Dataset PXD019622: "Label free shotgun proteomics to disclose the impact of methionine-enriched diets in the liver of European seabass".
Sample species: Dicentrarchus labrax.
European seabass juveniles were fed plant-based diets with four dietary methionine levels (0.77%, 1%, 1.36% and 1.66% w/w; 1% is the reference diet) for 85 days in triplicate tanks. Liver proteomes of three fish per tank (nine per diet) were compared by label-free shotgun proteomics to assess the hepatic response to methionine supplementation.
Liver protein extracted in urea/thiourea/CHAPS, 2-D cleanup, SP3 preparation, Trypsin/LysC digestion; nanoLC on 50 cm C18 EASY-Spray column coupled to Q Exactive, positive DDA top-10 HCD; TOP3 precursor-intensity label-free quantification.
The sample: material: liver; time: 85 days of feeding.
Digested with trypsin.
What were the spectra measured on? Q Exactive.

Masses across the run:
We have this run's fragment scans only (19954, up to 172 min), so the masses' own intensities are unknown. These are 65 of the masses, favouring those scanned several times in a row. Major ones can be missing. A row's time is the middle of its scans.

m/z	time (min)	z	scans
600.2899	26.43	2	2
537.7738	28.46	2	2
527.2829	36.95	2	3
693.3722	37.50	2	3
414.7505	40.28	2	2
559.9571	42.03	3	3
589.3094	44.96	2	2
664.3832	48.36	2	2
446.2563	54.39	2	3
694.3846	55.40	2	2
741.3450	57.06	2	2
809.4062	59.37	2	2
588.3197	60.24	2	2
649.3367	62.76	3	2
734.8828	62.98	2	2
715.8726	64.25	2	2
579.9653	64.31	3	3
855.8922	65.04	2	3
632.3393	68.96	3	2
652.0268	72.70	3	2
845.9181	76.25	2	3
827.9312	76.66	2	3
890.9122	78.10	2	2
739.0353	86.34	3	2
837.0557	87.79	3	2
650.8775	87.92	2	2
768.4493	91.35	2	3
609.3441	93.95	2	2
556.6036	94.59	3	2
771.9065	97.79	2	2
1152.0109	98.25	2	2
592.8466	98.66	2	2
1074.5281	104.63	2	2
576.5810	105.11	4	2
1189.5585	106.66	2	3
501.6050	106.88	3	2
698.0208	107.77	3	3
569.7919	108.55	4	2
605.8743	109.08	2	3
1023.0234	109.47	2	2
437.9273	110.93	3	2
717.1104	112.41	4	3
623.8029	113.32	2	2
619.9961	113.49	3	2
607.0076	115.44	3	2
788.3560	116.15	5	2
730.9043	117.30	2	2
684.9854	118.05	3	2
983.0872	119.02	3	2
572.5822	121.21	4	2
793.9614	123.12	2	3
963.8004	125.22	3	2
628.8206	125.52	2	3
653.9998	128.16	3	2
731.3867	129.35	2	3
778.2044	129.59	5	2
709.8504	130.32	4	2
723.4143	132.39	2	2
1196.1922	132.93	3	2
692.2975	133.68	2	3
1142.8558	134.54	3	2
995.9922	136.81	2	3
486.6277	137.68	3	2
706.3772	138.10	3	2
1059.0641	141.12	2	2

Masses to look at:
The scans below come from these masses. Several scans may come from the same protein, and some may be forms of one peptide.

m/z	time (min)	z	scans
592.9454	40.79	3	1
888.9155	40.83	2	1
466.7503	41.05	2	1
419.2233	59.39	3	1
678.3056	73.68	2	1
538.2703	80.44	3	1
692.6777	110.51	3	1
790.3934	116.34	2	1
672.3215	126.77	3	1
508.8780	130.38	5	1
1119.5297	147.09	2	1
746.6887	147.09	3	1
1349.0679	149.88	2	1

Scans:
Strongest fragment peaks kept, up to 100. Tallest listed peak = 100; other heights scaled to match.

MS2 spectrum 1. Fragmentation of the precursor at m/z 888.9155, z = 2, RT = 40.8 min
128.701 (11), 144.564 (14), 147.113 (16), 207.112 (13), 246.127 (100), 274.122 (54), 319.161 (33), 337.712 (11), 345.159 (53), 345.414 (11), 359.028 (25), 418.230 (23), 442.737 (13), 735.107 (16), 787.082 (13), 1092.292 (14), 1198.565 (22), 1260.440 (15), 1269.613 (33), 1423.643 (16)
Top candidate: C[+57.0215]IAYAESHDQALVGDK
Chance of being right: 90%
Marked peaks: y1 at 147.113, a2 at 246.127, b2 at 274.122, y3 at 319.161, b3 at 345.159, y4 at 418.230, y11 at 1198.565, y12 at 1269.613

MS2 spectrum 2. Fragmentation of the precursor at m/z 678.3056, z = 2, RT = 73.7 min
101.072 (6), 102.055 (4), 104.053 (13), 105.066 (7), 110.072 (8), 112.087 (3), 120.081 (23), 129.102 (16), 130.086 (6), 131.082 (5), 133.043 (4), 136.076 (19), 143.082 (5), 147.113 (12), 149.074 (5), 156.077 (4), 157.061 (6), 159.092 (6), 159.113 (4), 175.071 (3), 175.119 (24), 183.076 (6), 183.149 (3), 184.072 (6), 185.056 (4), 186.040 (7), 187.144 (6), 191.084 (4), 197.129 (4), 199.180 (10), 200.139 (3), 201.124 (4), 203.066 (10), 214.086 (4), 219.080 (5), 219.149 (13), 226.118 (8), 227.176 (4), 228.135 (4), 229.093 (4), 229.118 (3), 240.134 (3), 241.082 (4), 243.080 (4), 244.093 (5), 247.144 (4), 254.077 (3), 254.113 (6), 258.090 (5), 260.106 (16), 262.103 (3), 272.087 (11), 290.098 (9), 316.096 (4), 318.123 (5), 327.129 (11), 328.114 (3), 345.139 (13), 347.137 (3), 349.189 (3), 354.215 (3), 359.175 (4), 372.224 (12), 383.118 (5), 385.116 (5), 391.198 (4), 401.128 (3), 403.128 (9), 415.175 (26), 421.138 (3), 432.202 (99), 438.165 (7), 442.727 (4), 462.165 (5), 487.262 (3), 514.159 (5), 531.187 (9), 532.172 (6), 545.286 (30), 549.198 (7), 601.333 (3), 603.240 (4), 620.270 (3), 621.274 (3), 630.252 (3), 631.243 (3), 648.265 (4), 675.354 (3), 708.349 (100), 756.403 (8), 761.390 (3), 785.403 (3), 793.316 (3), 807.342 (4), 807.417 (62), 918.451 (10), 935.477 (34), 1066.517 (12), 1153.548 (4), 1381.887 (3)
Top candidate: SN[+0.9840]SMQVYIPC[+57.0215]R
Chance of being right: 98%
Marked peaks: Imm-Q at 101.072, Imm-M at 104.053, Imm-R-NH3 at 112.087, Imm-C(cam) at 133.043, Imm-Y at 136.076, a2 at 175.071, y1 at 175.119, b2-H2O at 185.056, b2-NH3 at 186.040, int SM-CO at 191.084, int QV-CO at 200.139, b2 at 203.066, int SM at 219.080, int QV at 228.135, int PC[+57.0215] at 258.090, int MQ at 260.106, a3 at 262.103, b3-H2O at 272.087, b3 at 290.098, y2-NH3 at 318.123, int SMQ at 347.137, int MQV at 359.175, int QVY at 391.198, b4-H2O at 403.128, y3-NH3 at 415.175, b4 at 421.138, y3 at 432.202, int N[+0.9840]SMQ at 462.165, b5-H2O at 531.187, b5-NH3 at 532.172, y4 at 545.286, b5 at 549.198, a6 at 620.270, b6-H2O at 630.252, b6-NH3 at 631.243, b6 at 648.265, y5 at 708.349, b7-H2O at 793.316, y6 at 807.417, y7-NH3 at 918.451, y7 at 935.477, y8 at 1066.517, y9 at 1153.548

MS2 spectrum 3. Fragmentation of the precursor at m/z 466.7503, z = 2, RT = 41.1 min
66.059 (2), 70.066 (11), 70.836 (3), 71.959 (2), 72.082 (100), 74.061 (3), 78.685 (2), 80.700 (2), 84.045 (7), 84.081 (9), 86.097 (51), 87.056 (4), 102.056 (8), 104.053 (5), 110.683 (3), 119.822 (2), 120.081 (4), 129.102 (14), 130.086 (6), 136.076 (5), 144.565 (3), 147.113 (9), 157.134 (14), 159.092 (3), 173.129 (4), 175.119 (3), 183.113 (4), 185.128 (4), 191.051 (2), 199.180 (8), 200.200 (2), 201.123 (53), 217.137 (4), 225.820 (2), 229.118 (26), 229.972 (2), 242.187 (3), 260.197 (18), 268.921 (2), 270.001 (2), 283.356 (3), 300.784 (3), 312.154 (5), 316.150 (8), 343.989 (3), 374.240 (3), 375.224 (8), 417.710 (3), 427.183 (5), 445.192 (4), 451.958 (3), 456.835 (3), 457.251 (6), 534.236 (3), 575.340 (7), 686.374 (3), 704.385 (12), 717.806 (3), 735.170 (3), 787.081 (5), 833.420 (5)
Top candidate: VEESLDLK
Chance of being right: 99%
Marked peaks: Imm-V at 72.082, Imm-E-H2O at 84.045, Imm-K-NH3 at 84.081, Imm-L/I at 86.097, Imm-E at 102.056, y1-H2O at 129.102, y1-NH3 at 130.086, y1 at 147.113, a2 at 201.123, b2 at 229.118, y2-H2O at 242.187, y2 at 260.197, int SLD at 316.150, y3 at 375.224, b4-H2O at 427.183, b4 at 445.192, y5 at 575.340, y6-H2O at 686.374, y6 at 704.385, y7 at 833.420

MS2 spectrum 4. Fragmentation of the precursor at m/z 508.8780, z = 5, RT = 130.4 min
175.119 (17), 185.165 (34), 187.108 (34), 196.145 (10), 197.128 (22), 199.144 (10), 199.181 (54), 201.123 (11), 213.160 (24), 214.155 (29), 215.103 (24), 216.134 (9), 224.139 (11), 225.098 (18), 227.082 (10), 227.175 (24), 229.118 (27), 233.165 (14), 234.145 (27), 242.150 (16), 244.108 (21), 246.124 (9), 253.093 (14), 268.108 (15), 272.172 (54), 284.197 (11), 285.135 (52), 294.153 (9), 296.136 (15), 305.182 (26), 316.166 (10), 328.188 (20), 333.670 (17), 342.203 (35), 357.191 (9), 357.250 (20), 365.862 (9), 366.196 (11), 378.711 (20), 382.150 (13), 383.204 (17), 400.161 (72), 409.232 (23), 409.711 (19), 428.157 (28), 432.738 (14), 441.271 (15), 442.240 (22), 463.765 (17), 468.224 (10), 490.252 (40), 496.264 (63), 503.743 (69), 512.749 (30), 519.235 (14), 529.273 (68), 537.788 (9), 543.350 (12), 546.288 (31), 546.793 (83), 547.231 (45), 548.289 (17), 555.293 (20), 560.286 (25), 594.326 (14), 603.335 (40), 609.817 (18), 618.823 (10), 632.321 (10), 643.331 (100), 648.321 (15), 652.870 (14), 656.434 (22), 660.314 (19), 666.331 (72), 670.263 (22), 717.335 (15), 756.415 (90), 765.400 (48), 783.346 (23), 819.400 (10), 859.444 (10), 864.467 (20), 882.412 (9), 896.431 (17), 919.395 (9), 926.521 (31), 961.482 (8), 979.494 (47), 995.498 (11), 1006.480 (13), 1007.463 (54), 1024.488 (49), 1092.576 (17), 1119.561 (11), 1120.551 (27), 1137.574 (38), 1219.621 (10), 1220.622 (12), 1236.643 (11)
Top candidate: QLLDAAHSMGIVVLLDVVHSHASK
Chance of being right: 99%
Marked peaks: int IV-CO at 185.165, int DV-CO at 187.108, int VV at 199.144, int LL-CO at 199.181, int LD-CO at 201.123, int IV at 213.160, a2 at 214.155, int DV at 215.103, y2-H2O at 216.134, b2-H2O at 224.139, int HS at 225.098, int LL at 227.175, int LD at 229.118, y2 at 234.145, b2 at 242.150, int AHS at 296.136, y3 at 305.182, int LDV at 328.188, y6^2 at 333.670, int LLD at 342.203, b7-H2O^2 at 366.196, y7^2 at 383.204, b8-H2O^2 at 409.711, y8^2 at 432.738, int VLLD at 441.271, y4 at 442.240, y9^2 at 490.252, b10-H2O^2 at 503.743, b10^2 at 512.749, y5 at 529.273, y10-H2O^2 at 537.788, y10^2 at 546.793, b11-H2O^2 at 560.286, b6-H2O at 594.326, y11^2 at 603.335, b12-H2O^2 at 609.817, b12^2 at 618.823, y6-H2O at 648.321, y12^2 at 652.870, y6 at 666.331, y7 at 765.400, b8-NH3 at 819.400, y8 at 864.467, y9-H2O at 961.482, y9 at 979.494, b10-H2O at 1006.480, b10-NH3 at 1007.463, b10 at 1024.488, y10 at 1092.576, b11-H2O at 1119.561, b11-NH3 at 1120.551, b11 at 1137.574, b12-NH3 at 1219.621, b12-NH3 isotope at 1220.622, b12 at 1236.643

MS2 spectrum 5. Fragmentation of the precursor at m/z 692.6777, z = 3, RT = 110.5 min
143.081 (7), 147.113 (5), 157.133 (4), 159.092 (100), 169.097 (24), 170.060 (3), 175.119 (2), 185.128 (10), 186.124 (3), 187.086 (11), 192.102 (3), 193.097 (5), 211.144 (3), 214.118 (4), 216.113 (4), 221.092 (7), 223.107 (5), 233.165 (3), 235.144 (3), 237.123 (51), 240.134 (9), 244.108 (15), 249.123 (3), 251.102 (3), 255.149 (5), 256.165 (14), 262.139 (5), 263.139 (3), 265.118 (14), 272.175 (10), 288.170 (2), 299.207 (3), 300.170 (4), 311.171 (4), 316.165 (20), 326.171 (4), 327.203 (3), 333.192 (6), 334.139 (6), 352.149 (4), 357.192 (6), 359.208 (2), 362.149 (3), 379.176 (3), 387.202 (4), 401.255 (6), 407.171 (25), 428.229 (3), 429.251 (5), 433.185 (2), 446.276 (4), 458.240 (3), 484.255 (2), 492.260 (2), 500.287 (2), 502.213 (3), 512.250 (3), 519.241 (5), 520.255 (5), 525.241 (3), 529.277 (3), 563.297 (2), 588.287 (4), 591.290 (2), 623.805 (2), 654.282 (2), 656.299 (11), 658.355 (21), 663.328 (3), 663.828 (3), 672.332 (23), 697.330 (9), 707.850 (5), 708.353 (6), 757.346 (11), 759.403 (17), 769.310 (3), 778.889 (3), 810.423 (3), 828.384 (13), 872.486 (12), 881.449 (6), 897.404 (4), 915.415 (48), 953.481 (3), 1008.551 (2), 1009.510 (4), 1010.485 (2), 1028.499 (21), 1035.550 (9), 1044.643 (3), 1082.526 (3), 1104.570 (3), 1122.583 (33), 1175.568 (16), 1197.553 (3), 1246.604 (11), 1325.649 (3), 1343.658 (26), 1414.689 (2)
Top candidate: YGWLAAAPAFISATHQEDK
Chance of being right: 99%
Marked peaks: int AA at 143.081, y1 at 147.113, int LA-CO at 157.133, Imm-W at 159.092, int AP at 169.097, int LA at 185.128, y3-H2O^2 at 187.086, a2 at 193.097, int AAA at 214.118, int GW-CO at 216.113, b2 at 221.092, int AAP at 240.134, int GW at 244.108, int LAA at 256.165, y2 at 262.139, int WL-CO at 272.175, int WL at 300.170, int AAAP at 311.171, int PAF at 316.165, int LAAA at 327.203, int GWL at 357.192, y6^2 at 379.176, int APAF at 387.202, b3 at 407.171, int GWLA at 428.229, int PAFI at 429.251, a4 at 492.260, y4-NH3 at 502.213, y4 at 519.241, b4 at 520.255, a5 at 563.297, y10^2 at 588.287, b5 at 591.290, y11^2 at 623.805, y5 at 656.299, y12-H2O^2 at 663.328, y12-H2O^2 isotope at 663.828, y12^2 at 672.332, y13^2 at 707.850, y13^2 isotope at 708.353, y6 at 757.346, y15^2 at 778.889, y7 at 828.384, y8-H2O at 897.404, y8 at 915.415, y9-H2O at 1010.485, y9 at 1028.499, y10 at 1175.568, y11 at 1246.604, y12-H2O at 1325.649, y12 at 1343.658, y13 at 1414.689

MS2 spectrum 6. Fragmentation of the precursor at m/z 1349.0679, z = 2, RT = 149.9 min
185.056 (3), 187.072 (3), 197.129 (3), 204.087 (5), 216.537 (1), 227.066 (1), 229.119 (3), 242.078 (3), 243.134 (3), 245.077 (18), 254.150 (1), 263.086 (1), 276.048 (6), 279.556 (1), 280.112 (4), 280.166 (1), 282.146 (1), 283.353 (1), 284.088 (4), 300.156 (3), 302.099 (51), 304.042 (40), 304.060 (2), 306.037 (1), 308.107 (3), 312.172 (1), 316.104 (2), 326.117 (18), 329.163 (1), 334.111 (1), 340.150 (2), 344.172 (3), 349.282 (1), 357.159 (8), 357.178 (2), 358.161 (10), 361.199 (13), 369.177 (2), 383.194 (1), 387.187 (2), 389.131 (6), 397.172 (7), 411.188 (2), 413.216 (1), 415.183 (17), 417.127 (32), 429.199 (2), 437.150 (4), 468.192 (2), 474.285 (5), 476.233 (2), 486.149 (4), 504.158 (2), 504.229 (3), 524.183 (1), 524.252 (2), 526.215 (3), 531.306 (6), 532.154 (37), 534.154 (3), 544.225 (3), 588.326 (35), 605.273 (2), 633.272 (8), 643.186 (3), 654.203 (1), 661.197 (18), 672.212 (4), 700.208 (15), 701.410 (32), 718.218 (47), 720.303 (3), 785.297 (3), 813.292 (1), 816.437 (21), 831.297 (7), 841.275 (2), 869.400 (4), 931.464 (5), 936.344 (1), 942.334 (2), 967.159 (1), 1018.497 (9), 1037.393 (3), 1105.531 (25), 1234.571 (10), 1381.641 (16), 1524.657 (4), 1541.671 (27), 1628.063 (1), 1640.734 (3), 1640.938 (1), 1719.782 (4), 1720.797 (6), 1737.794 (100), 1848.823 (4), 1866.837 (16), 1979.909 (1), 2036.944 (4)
Top candidate: C[+39.9949]C[+57.0215]LDEGLEPVC[+57.0215]FESSDDIGGLWR
Chance of being right: 90%
Marked peaks: int EG at 187.072, int PV at 197.129, int DE-H2O at 227.066, int LD at 229.119, int LE at 243.134, int DE at 245.077, a2 at 276.048, int C[+57.0215]F-CO at 280.112, int EGL-H2O at 282.146, int DEG-H2O at 284.088, int EGL at 300.156, int DEG at 302.099, b2 at 304.042, int C[+57.0215]F at 308.107, int LDE-H2O at 340.150, y2-NH3 at 344.172, int PVC[+57.0215] at 357.159, int LDE at 358.161, y2 at 361.199, a3 at 389.131, int LDEG at 415.183, b3 at 417.127, int EGLE at 429.199, int C[+57.0215]FE at 437.150, y3 at 474.285, a4 at 504.158, int PVC[+57.0215]F at 504.229, int C[+57.0215]FES at 524.183, y4 at 531.306, b4 at 532.154, y5 at 588.326, int PVC[+57.0215]FE at 633.272, b5-H2O at 643.186, b5 at 661.197, b6-H2O at 700.208, y6 at 701.410, b6 at 718.218, int PVC[+57.0215]FES at 720.303, b7-H2O at 813.292, y7 at 816.437, b7 at 831.297, y15^2 at 869.400, y8 at 931.464, b8-H2O at 942.334, y9 at 1018.497, y10 at 1105.531, y11 at 1234.571, y12 at 1381.641, y13-NH3 at 1524.657, y13 at 1541.671, y14 at 1640.734, y15-H2O at 1719.782, y15-H2O isotope at 1720.797, y15 at 1737.794, y16-H2O at 1848.823, y16 at 1866.837, y17 at 1979.909, y18 at 2036.944

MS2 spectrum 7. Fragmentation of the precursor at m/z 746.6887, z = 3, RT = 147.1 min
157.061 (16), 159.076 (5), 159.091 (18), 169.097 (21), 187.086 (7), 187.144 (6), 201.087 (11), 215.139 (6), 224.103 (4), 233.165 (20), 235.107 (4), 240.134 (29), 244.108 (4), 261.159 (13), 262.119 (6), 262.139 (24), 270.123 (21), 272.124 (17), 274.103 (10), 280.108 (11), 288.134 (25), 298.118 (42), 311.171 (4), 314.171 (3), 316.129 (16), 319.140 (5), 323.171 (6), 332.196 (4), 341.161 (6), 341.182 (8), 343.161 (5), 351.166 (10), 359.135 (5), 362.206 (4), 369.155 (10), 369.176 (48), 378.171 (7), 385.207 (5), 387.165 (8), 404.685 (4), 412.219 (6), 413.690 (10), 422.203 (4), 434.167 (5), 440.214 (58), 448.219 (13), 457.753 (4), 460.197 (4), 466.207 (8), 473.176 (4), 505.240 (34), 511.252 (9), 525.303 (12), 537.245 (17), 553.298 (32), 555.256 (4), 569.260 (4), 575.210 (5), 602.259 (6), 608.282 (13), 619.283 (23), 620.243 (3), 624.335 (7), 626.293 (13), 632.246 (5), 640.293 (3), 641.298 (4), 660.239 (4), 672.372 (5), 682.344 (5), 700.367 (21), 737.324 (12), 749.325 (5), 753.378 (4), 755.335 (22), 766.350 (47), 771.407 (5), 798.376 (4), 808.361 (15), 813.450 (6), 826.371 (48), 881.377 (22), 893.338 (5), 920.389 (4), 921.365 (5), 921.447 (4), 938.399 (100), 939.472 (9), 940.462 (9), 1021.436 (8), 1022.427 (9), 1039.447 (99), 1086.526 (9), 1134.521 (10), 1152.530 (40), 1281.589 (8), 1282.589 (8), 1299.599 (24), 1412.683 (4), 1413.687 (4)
Top candidate: EWAPAAEALFLTGDFNGWDK
Chance of being right: 99%
Marked peaks: int TG at 159.076, Imm-W at 159.091, int AP at 169.097, int LT-CO at 187.144, int AE at 201.087, int LT at 215.139, int LF-CO at 233.165, int APA at 240.134, int GW at 244.108, int LF at 261.159, int FN at 262.119, y2 at 262.139, int AAE at 272.124, int TGD at 274.103, a2 at 288.134, b2-H2O at 298.118, int APAA at 311.171, int EAL at 314.171, b2 at 316.129, int FNG at 319.140, int ALF at 332.196, int AAEA at 343.161, int GWD at 359.135, int FLT at 362.206, b3-H2O at 369.155, int PAAE at 369.176, int AEAL at 385.207, b3 at 387.165, int GDFN at 434.167, int PAAEA at 440.214, y3 at 448.219, b4-H2O at 466.207, int NGWD at 473.176, y4 at 505.240, b5-H2O at 537.245, int PAAEAL at 553.298, b5 at 555.256, y5-NH3 at 602.259, b6-H2O at 608.282, y5 at 619.283, b6 at 626.293, y11-H2O^2 at 641.298, b7-H2O at 737.324, y6-NH3 at 749.325, b7 at 755.335, y6 at 766.350, y14-NH3^2 at 798.376, b8-H2O at 808.361, b8 at 826.371, y7 at 881.377, y8-H2O at 920.389, y8-NH3 at 921.365, b9-H2O at 921.447, y8 at 938.399, y9-H2O at 1021.436, y9-NH3 at 1022.427, y9 at 1039.447, b10 at 1086.526, y10-H2O at 1134.521, y10 at 1152.530, y11-H2O at 1281.589, y11-H2O isotope at 1282.589, y11 at 1299.599, y12 at 1412.683, y12 isotope at 1413.687

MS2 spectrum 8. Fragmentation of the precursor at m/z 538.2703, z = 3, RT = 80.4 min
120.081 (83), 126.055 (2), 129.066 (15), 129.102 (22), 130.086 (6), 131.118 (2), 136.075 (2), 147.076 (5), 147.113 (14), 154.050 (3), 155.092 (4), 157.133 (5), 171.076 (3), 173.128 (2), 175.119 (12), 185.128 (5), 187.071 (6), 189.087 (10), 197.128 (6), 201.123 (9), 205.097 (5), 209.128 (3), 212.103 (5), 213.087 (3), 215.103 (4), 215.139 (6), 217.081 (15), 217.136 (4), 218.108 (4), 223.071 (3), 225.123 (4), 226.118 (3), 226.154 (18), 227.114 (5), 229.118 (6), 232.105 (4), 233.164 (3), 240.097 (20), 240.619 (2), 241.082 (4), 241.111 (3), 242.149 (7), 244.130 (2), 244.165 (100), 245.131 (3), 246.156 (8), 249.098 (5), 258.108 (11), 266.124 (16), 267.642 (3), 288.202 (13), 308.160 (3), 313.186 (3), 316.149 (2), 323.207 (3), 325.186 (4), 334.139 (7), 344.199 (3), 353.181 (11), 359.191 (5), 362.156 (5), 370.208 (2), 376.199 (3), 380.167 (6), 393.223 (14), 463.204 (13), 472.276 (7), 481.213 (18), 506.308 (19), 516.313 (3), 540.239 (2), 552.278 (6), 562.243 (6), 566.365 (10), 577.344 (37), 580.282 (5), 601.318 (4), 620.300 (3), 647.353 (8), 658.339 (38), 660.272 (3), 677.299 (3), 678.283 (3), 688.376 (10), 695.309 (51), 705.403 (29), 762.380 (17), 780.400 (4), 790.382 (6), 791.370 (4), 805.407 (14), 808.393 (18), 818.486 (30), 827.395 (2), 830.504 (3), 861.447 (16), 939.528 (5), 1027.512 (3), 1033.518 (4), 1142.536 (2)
Top candidate: HQNTVDLFGEIDPK
Chance of being right: 99%
Marked peaks: Imm-F at 120.081, y1-H2O at 129.102, y1-NH3 at 130.086, y1 at 147.113, int TV-CO at 173.128, int GE at 187.071, int TV at 201.123, int FG at 205.097, int DP at 213.087, int VD at 215.103, y2-H2O at 226.154, int DL at 229.118, b4-H2O^2 at 232.105, b4^2 at 241.111, y2 at 244.165, b2-NH3 at 249.098, b2 at 266.124, int TVD at 316.149, int FGE at 334.139, y3 at 359.191, b3-H2O at 362.156, b3 at 380.167, b4-H2O at 463.204, y4 at 472.276, b4 at 481.213, b5 at 580.282, y5 at 601.318, y6 at 658.339, b6-H2O at 677.299, b6-NH3 at 678.283, b6 at 695.309, a7 at 780.400, b7-H2O at 790.382, b7-NH3 at 791.370, y7 at 805.407, b7 at 808.393, y9 at 1033.518

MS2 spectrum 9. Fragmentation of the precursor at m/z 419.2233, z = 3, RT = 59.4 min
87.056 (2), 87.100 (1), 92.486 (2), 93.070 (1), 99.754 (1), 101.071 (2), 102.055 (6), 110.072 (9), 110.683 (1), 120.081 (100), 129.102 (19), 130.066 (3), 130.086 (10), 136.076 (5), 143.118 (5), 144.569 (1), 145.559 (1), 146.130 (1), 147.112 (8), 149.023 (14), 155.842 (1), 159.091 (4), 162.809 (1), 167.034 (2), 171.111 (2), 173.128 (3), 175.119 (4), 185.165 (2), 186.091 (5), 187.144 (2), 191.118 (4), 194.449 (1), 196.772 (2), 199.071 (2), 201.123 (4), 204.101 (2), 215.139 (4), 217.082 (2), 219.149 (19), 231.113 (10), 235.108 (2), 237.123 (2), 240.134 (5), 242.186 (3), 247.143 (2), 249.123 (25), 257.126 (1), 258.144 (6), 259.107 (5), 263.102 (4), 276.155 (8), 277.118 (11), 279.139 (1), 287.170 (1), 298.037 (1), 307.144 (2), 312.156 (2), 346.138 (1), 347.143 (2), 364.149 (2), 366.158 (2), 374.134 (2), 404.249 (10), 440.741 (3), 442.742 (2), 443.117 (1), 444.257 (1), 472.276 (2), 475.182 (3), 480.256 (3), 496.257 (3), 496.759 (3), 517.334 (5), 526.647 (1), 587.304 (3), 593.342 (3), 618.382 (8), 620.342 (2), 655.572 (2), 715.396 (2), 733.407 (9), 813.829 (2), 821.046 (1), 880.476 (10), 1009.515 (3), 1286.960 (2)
Top candidate: VFEFDTIKEK
Chance of being right: 99%
Marked peaks: Imm-E at 102.055, Imm-F at 120.081, y1-H2O at 129.102, y2-NH3^2 at 130.066, y1-NH3 at 130.086, y1 at 147.112, int TI-CO at 187.144, int DT-H2O at 199.071, int TI at 215.139, int DT at 217.082, a2 at 219.149, int FD-CO at 235.108, int IK at 242.186, b2 at 247.143, int FE-CO at 249.123, y2-H2O at 258.144, int FE-H2O at 259.107, int FD at 263.102, y2 at 276.155, int FE at 277.118, int FDT-H2O at 346.138, int FDT at 364.149, y3 at 404.249, y7^2 at 440.741, int TIKE at 472.276, y8-H2O^2 at 496.257, y8-H2O^2 isotope at 496.759, y4 at 517.334, y5 at 618.382, y6-H2O at 715.396, y6 at 733.407, y7 at 880.476, y8 at 1009.515

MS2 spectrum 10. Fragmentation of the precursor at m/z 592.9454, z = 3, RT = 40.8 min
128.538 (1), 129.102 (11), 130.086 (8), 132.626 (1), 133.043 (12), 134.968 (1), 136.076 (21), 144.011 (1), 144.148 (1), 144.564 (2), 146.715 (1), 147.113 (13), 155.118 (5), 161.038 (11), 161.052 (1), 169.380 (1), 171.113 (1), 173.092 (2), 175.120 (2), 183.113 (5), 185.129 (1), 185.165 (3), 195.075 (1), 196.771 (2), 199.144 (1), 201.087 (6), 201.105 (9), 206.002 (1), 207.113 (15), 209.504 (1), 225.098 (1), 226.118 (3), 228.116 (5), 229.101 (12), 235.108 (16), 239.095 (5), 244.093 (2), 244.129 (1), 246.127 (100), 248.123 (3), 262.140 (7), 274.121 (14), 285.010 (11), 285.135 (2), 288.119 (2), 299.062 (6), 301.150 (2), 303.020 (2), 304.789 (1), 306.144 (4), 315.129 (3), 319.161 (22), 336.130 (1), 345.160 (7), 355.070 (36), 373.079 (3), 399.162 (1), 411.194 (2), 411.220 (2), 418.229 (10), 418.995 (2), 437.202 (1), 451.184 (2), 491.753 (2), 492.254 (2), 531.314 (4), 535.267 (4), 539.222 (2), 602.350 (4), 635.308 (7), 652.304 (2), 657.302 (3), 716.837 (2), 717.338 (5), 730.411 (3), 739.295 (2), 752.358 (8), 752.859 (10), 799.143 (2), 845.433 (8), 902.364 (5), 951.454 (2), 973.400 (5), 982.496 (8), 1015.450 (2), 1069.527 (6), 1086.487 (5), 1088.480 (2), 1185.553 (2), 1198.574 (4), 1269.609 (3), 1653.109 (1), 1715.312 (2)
Same neutral mass as scan 1, at another charge and at about the same time. Shared peaks include that scan's b2, b3, y1, y3, y4, y11 and y12.
Top candidate: C[+57.0215]IAYAESHDQALVGDK
Chance of being right: 99%
Marked peaks: y1-H2O at 129.102, y1-NH3 at 130.086, a1 at 133.043, Imm-Y at 136.076, y1 at 147.113, int AE-CO at 173.092, int IA at 185.129, int AE at 201.087, y4-NH3^2 at 201.105, int AY-CO at 207.113, int SH at 225.098, int AY at 235.108, int DQ at 244.093, y2-H2O at 244.129, a2 at 246.127, y2 at 262.140, b2 at 274.121, int AES at 288.119, y3-H2O at 301.150, int AYA at 306.144, int DQA at 315.129, y3 at 319.161, b3 at 345.160, y4 at 418.229, int YAES at 451.184, y9^2 at 491.753, y5 at 531.314, y10^2 at 535.267, y6 at 602.350, y12^2 at 635.308, y13^2 at 716.837, y7 at 730.411, y14^2 at 752.358, y14^2 isotope at 752.859, y8 at 845.433, y9 at 982.496, y10 at 1069.527, y11 at 1198.574, y12 at 1269.609

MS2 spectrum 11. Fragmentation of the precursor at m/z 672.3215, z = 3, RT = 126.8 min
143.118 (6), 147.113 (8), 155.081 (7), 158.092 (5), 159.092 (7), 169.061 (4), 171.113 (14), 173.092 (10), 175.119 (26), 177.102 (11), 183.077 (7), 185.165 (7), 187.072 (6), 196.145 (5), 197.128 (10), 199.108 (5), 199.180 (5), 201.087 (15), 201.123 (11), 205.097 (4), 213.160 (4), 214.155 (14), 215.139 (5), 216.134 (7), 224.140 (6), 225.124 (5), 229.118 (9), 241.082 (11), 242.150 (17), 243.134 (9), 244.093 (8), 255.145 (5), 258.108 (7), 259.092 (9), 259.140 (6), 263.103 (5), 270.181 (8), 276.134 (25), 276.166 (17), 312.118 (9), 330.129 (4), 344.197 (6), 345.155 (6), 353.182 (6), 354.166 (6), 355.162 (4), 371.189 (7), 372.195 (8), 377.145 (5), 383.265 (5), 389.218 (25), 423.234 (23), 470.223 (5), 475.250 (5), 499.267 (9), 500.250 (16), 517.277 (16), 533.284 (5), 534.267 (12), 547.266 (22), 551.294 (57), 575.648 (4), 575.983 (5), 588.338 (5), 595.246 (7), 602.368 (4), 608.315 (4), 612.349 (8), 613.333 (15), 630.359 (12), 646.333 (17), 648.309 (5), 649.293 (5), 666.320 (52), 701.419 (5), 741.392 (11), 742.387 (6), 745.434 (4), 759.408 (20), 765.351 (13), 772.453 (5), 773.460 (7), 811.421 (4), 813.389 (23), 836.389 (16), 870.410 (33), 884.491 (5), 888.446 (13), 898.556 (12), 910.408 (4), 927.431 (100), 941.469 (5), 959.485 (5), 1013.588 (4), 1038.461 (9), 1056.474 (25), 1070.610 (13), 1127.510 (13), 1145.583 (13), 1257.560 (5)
Top candidate: QLFQLEEAEGGFDQFTR
Chance of being right: 99%
Marked peaks: y1-NH3 at 158.092, int EG-H2O at 169.061, int EA-CO at 173.092, y1 at 175.119, int GF-CO at 177.102, int EA-H2O at 183.077, int EG at 187.072, int EA at 201.087, int GF at 205.097, a2 at 214.155, int LE-CO at 215.139, b2-H2O at 224.140, b2-NH3 at 225.124, int EE-H2O at 241.082, b2 at 242.150, int LE at 243.134, int DQ at 244.093, int AEG at 258.108, int EE at 259.092, y2-NH3 at 259.140, int FD at 263.103, int FQ at 276.134, y2 at 276.166, int EEA-H2O at 312.118, int EEA at 330.129, b3-NH3 at 372.195, int GGFD at 377.145, b3 at 389.218, y3 at 423.234, b4-H2O at 499.267, b4-NH3 at 500.250, b4 at 517.277, y4-H2O at 533.284, y4-NH3 at 534.267, y4 at 551.294, a5 at 602.368, b5-H2O at 612.349, b5-NH3 at 613.333, b5 at 630.359, y5-H2O at 648.309, y5-NH3 at 649.293, y5 at 666.320, b6-H2O at 741.392, b6 at 759.408, y6 at 813.389, y7 at 870.410, b7 at 888.446, y8-NH3 at 910.408, y8 at 927.431, b8-H2O at 941.469, b8 at 959.485, y9-H2O at 1038.461, y9 at 1056.474, y10 at 1127.510

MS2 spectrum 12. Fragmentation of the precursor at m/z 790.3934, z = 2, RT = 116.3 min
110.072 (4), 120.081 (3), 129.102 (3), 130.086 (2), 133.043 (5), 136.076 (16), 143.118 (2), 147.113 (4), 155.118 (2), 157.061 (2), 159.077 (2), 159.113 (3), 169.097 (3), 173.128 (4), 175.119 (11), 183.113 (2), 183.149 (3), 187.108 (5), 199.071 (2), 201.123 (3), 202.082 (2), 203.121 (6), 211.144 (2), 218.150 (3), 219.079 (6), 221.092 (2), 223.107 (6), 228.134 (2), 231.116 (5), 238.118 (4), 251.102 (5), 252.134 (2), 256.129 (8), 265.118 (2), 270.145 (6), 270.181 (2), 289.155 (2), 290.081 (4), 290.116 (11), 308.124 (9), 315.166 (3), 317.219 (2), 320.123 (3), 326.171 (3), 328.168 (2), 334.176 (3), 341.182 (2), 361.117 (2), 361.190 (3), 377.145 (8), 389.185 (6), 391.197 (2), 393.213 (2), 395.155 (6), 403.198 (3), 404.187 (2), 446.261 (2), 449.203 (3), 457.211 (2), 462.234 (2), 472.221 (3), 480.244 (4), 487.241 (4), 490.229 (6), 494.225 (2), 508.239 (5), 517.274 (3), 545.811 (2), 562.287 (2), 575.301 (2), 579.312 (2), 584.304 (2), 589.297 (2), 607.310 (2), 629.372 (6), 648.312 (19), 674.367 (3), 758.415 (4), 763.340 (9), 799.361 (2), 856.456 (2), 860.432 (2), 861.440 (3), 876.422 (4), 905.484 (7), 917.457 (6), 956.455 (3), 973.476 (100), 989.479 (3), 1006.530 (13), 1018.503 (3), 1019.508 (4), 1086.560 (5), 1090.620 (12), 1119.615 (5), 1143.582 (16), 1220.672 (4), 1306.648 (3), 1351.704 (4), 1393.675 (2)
Top candidate: VSSYGLPIDMLNDR
Chance of being right: 99%
Marked peaks: Imm-Y at 136.076, a2 at 159.113, b2-H2O at 169.097, y1 at 175.119, int LP-CO at 183.149, b2 at 187.108, int LP at 211.144, int YG at 221.092, int SY-CO at 223.107, int LN at 228.134, int SY at 251.102, b3-H2O at 256.129, int SYG at 308.124, int PID at 326.171, int YGL at 334.176, int SSYG at 395.155, y3 at 404.187, int PIDM at 457.211, y8^2 at 487.241, b5 at 494.225, y4 at 517.274, a6 at 579.312, b6-H2O at 589.297, b6 at 607.310, y5 at 648.312, y6 at 763.340, y7 at 876.422, y8-NH3 at 956.455, y8 at 973.476, y9 at 1086.560, y10 at 1143.582, y11 at 1306.648, y12 at 1393.675

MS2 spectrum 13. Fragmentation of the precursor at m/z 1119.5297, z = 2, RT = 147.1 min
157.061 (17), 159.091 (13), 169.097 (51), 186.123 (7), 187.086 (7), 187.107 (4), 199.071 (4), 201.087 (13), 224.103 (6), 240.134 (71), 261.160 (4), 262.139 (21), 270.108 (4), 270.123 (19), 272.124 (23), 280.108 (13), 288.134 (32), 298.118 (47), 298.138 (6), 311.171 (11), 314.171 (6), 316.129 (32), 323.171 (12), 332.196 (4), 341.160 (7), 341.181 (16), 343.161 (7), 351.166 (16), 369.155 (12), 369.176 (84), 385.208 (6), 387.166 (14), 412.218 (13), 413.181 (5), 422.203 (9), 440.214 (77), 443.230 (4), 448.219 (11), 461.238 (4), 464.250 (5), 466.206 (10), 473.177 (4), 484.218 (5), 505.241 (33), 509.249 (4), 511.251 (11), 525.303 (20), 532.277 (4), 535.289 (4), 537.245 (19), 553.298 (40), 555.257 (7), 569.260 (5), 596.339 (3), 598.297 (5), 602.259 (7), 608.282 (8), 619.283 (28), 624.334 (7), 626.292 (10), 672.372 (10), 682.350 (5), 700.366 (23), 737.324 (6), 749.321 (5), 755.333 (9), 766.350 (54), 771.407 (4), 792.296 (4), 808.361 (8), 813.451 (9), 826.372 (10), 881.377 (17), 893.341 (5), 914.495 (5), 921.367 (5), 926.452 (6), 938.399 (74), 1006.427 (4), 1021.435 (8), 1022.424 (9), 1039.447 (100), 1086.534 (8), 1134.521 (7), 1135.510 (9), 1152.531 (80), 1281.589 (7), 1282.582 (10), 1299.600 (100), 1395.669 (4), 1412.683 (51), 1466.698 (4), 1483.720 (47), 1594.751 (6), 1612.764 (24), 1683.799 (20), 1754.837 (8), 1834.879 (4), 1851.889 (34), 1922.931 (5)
Same neutral mass as scan 7, in a different charge state and at about the same time. Shared peaks include scan 7's y5, y6, y7, y8, y9, y10, y11 and y12.
Top candidate: EWAPAAEALFLTGDFNGWDK
Chance of being right: 99%
Marked peaks: Imm-W at 159.091, int AP at 169.097, int AE at 201.087, int APA at 240.134, int LF at 261.160, y2 at 262.139, int AAE at 272.124, a2 at 288.134, b2-H2O at 298.118, int APAA at 311.171, int EAL at 314.171, b2 at 316.129, int ALF at 332.196, int AAEA at 343.161, b3-H2O at 369.155, int PAAE at 369.176, int AEAL at 385.208, b3 at 387.166, int PAAEA at 440.214, y3 at 448.219, int EALF at 461.238, b4-H2O at 466.206, int NGWD at 473.177, b4 at 484.218, y4 at 505.241, b5-H2O at 537.245, int PAAEAL at 553.298, b5 at 555.257, a6 at 598.297, y5-NH3 at 602.259, b6-H2O at 608.282, y5 at 619.283, b6 at 626.292, b7-H2O at 737.324, y6-NH3 at 749.321, b7 at 755.333, y6 at 766.350, b8-H2O at 808.361, b8 at 826.372, y7 at 881.377, y8-NH3 at 921.367, y17^2 at 926.452, y8 at 938.399, y9-H2O at 1021.435, y9-NH3 at 1022.424, y9 at 1039.447, b10 at 1086.534, y10-H2O at 1134.521, y10-NH3 at 1135.510, y10 at 1152.531, y11-H2O at 1281.589, y11-NH3 at 1282.582, y11 at 1299.600, y12 at 1412.683, y13-NH3 at 1466.698, y13 at 1483.720, y14-H2O at 1594.751, y14 at 1612.764, y15 at 1683.799, y16 at 1754.837, y17-NH3 at 1834.879, y17 at 1851.889, y18 at 1922.931

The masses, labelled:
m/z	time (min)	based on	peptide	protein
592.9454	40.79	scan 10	C[+57.0215]IAYAESHDQALVGDK	gbe1b
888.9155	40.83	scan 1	C[+57.0215]IAYAESHDQALVGDK	gbe1b
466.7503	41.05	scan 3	VEESLDLK	serpinc1
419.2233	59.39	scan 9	VFEFDTIKEK	serpinc1
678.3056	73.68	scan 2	SN[+0.9840]SMQVYIPC[+57.0215]R	gbe1b
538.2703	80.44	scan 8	HQNTVDLFGEIDPK	ptges3a
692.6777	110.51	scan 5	YGWLAAAPAFISATHQEDK	gbe1b
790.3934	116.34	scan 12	VSSYGLPIDMLNDR	Flavin-containing monooxygenase (A0A8P4GFA4)
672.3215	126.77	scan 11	QLFQLEEAEGGFDQFTR	gbe1b
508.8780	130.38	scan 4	QLLDAAHSMGIVVLLDVVHSHASK	gbe1b
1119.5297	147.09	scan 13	EWAPAAEALFLTGDFNGWDK	gbe1b
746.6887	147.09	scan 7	EWAPAAEALFLTGDFNGWDK	gbe1b
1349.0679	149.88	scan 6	C[+39.9949]C[+57.0215]LDEGLEPVC[+57.0215]FESSDDIGGLWR	Flavin-containing monooxygenase (A0A8P4GFA4)

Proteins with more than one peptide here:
- Scans 1, 2, 4, 5, 7, 10, 11 and 13: 6 peptides of 1,4-alpha-glucan branching enzyme (gbe1b, A0A8C4IFB1). These scans cover residues 40-56, 75-94, 256-279, 458-473, 579-597 and 665-675 of its 689 residues.
- Scans 3 and 9: 2 peptides of Antithrombin-III (serpinc1, A0A8P4GC31). These scans cover residues 125-134 and 316-323 of its 453 residues.
- Scans 6 and 12: 2 peptides of Flavin-containing monooxygenase (LOC127350435, A0A8P4GFA4). These scans cover residues 20-42 and 225-238 of its 544 residues.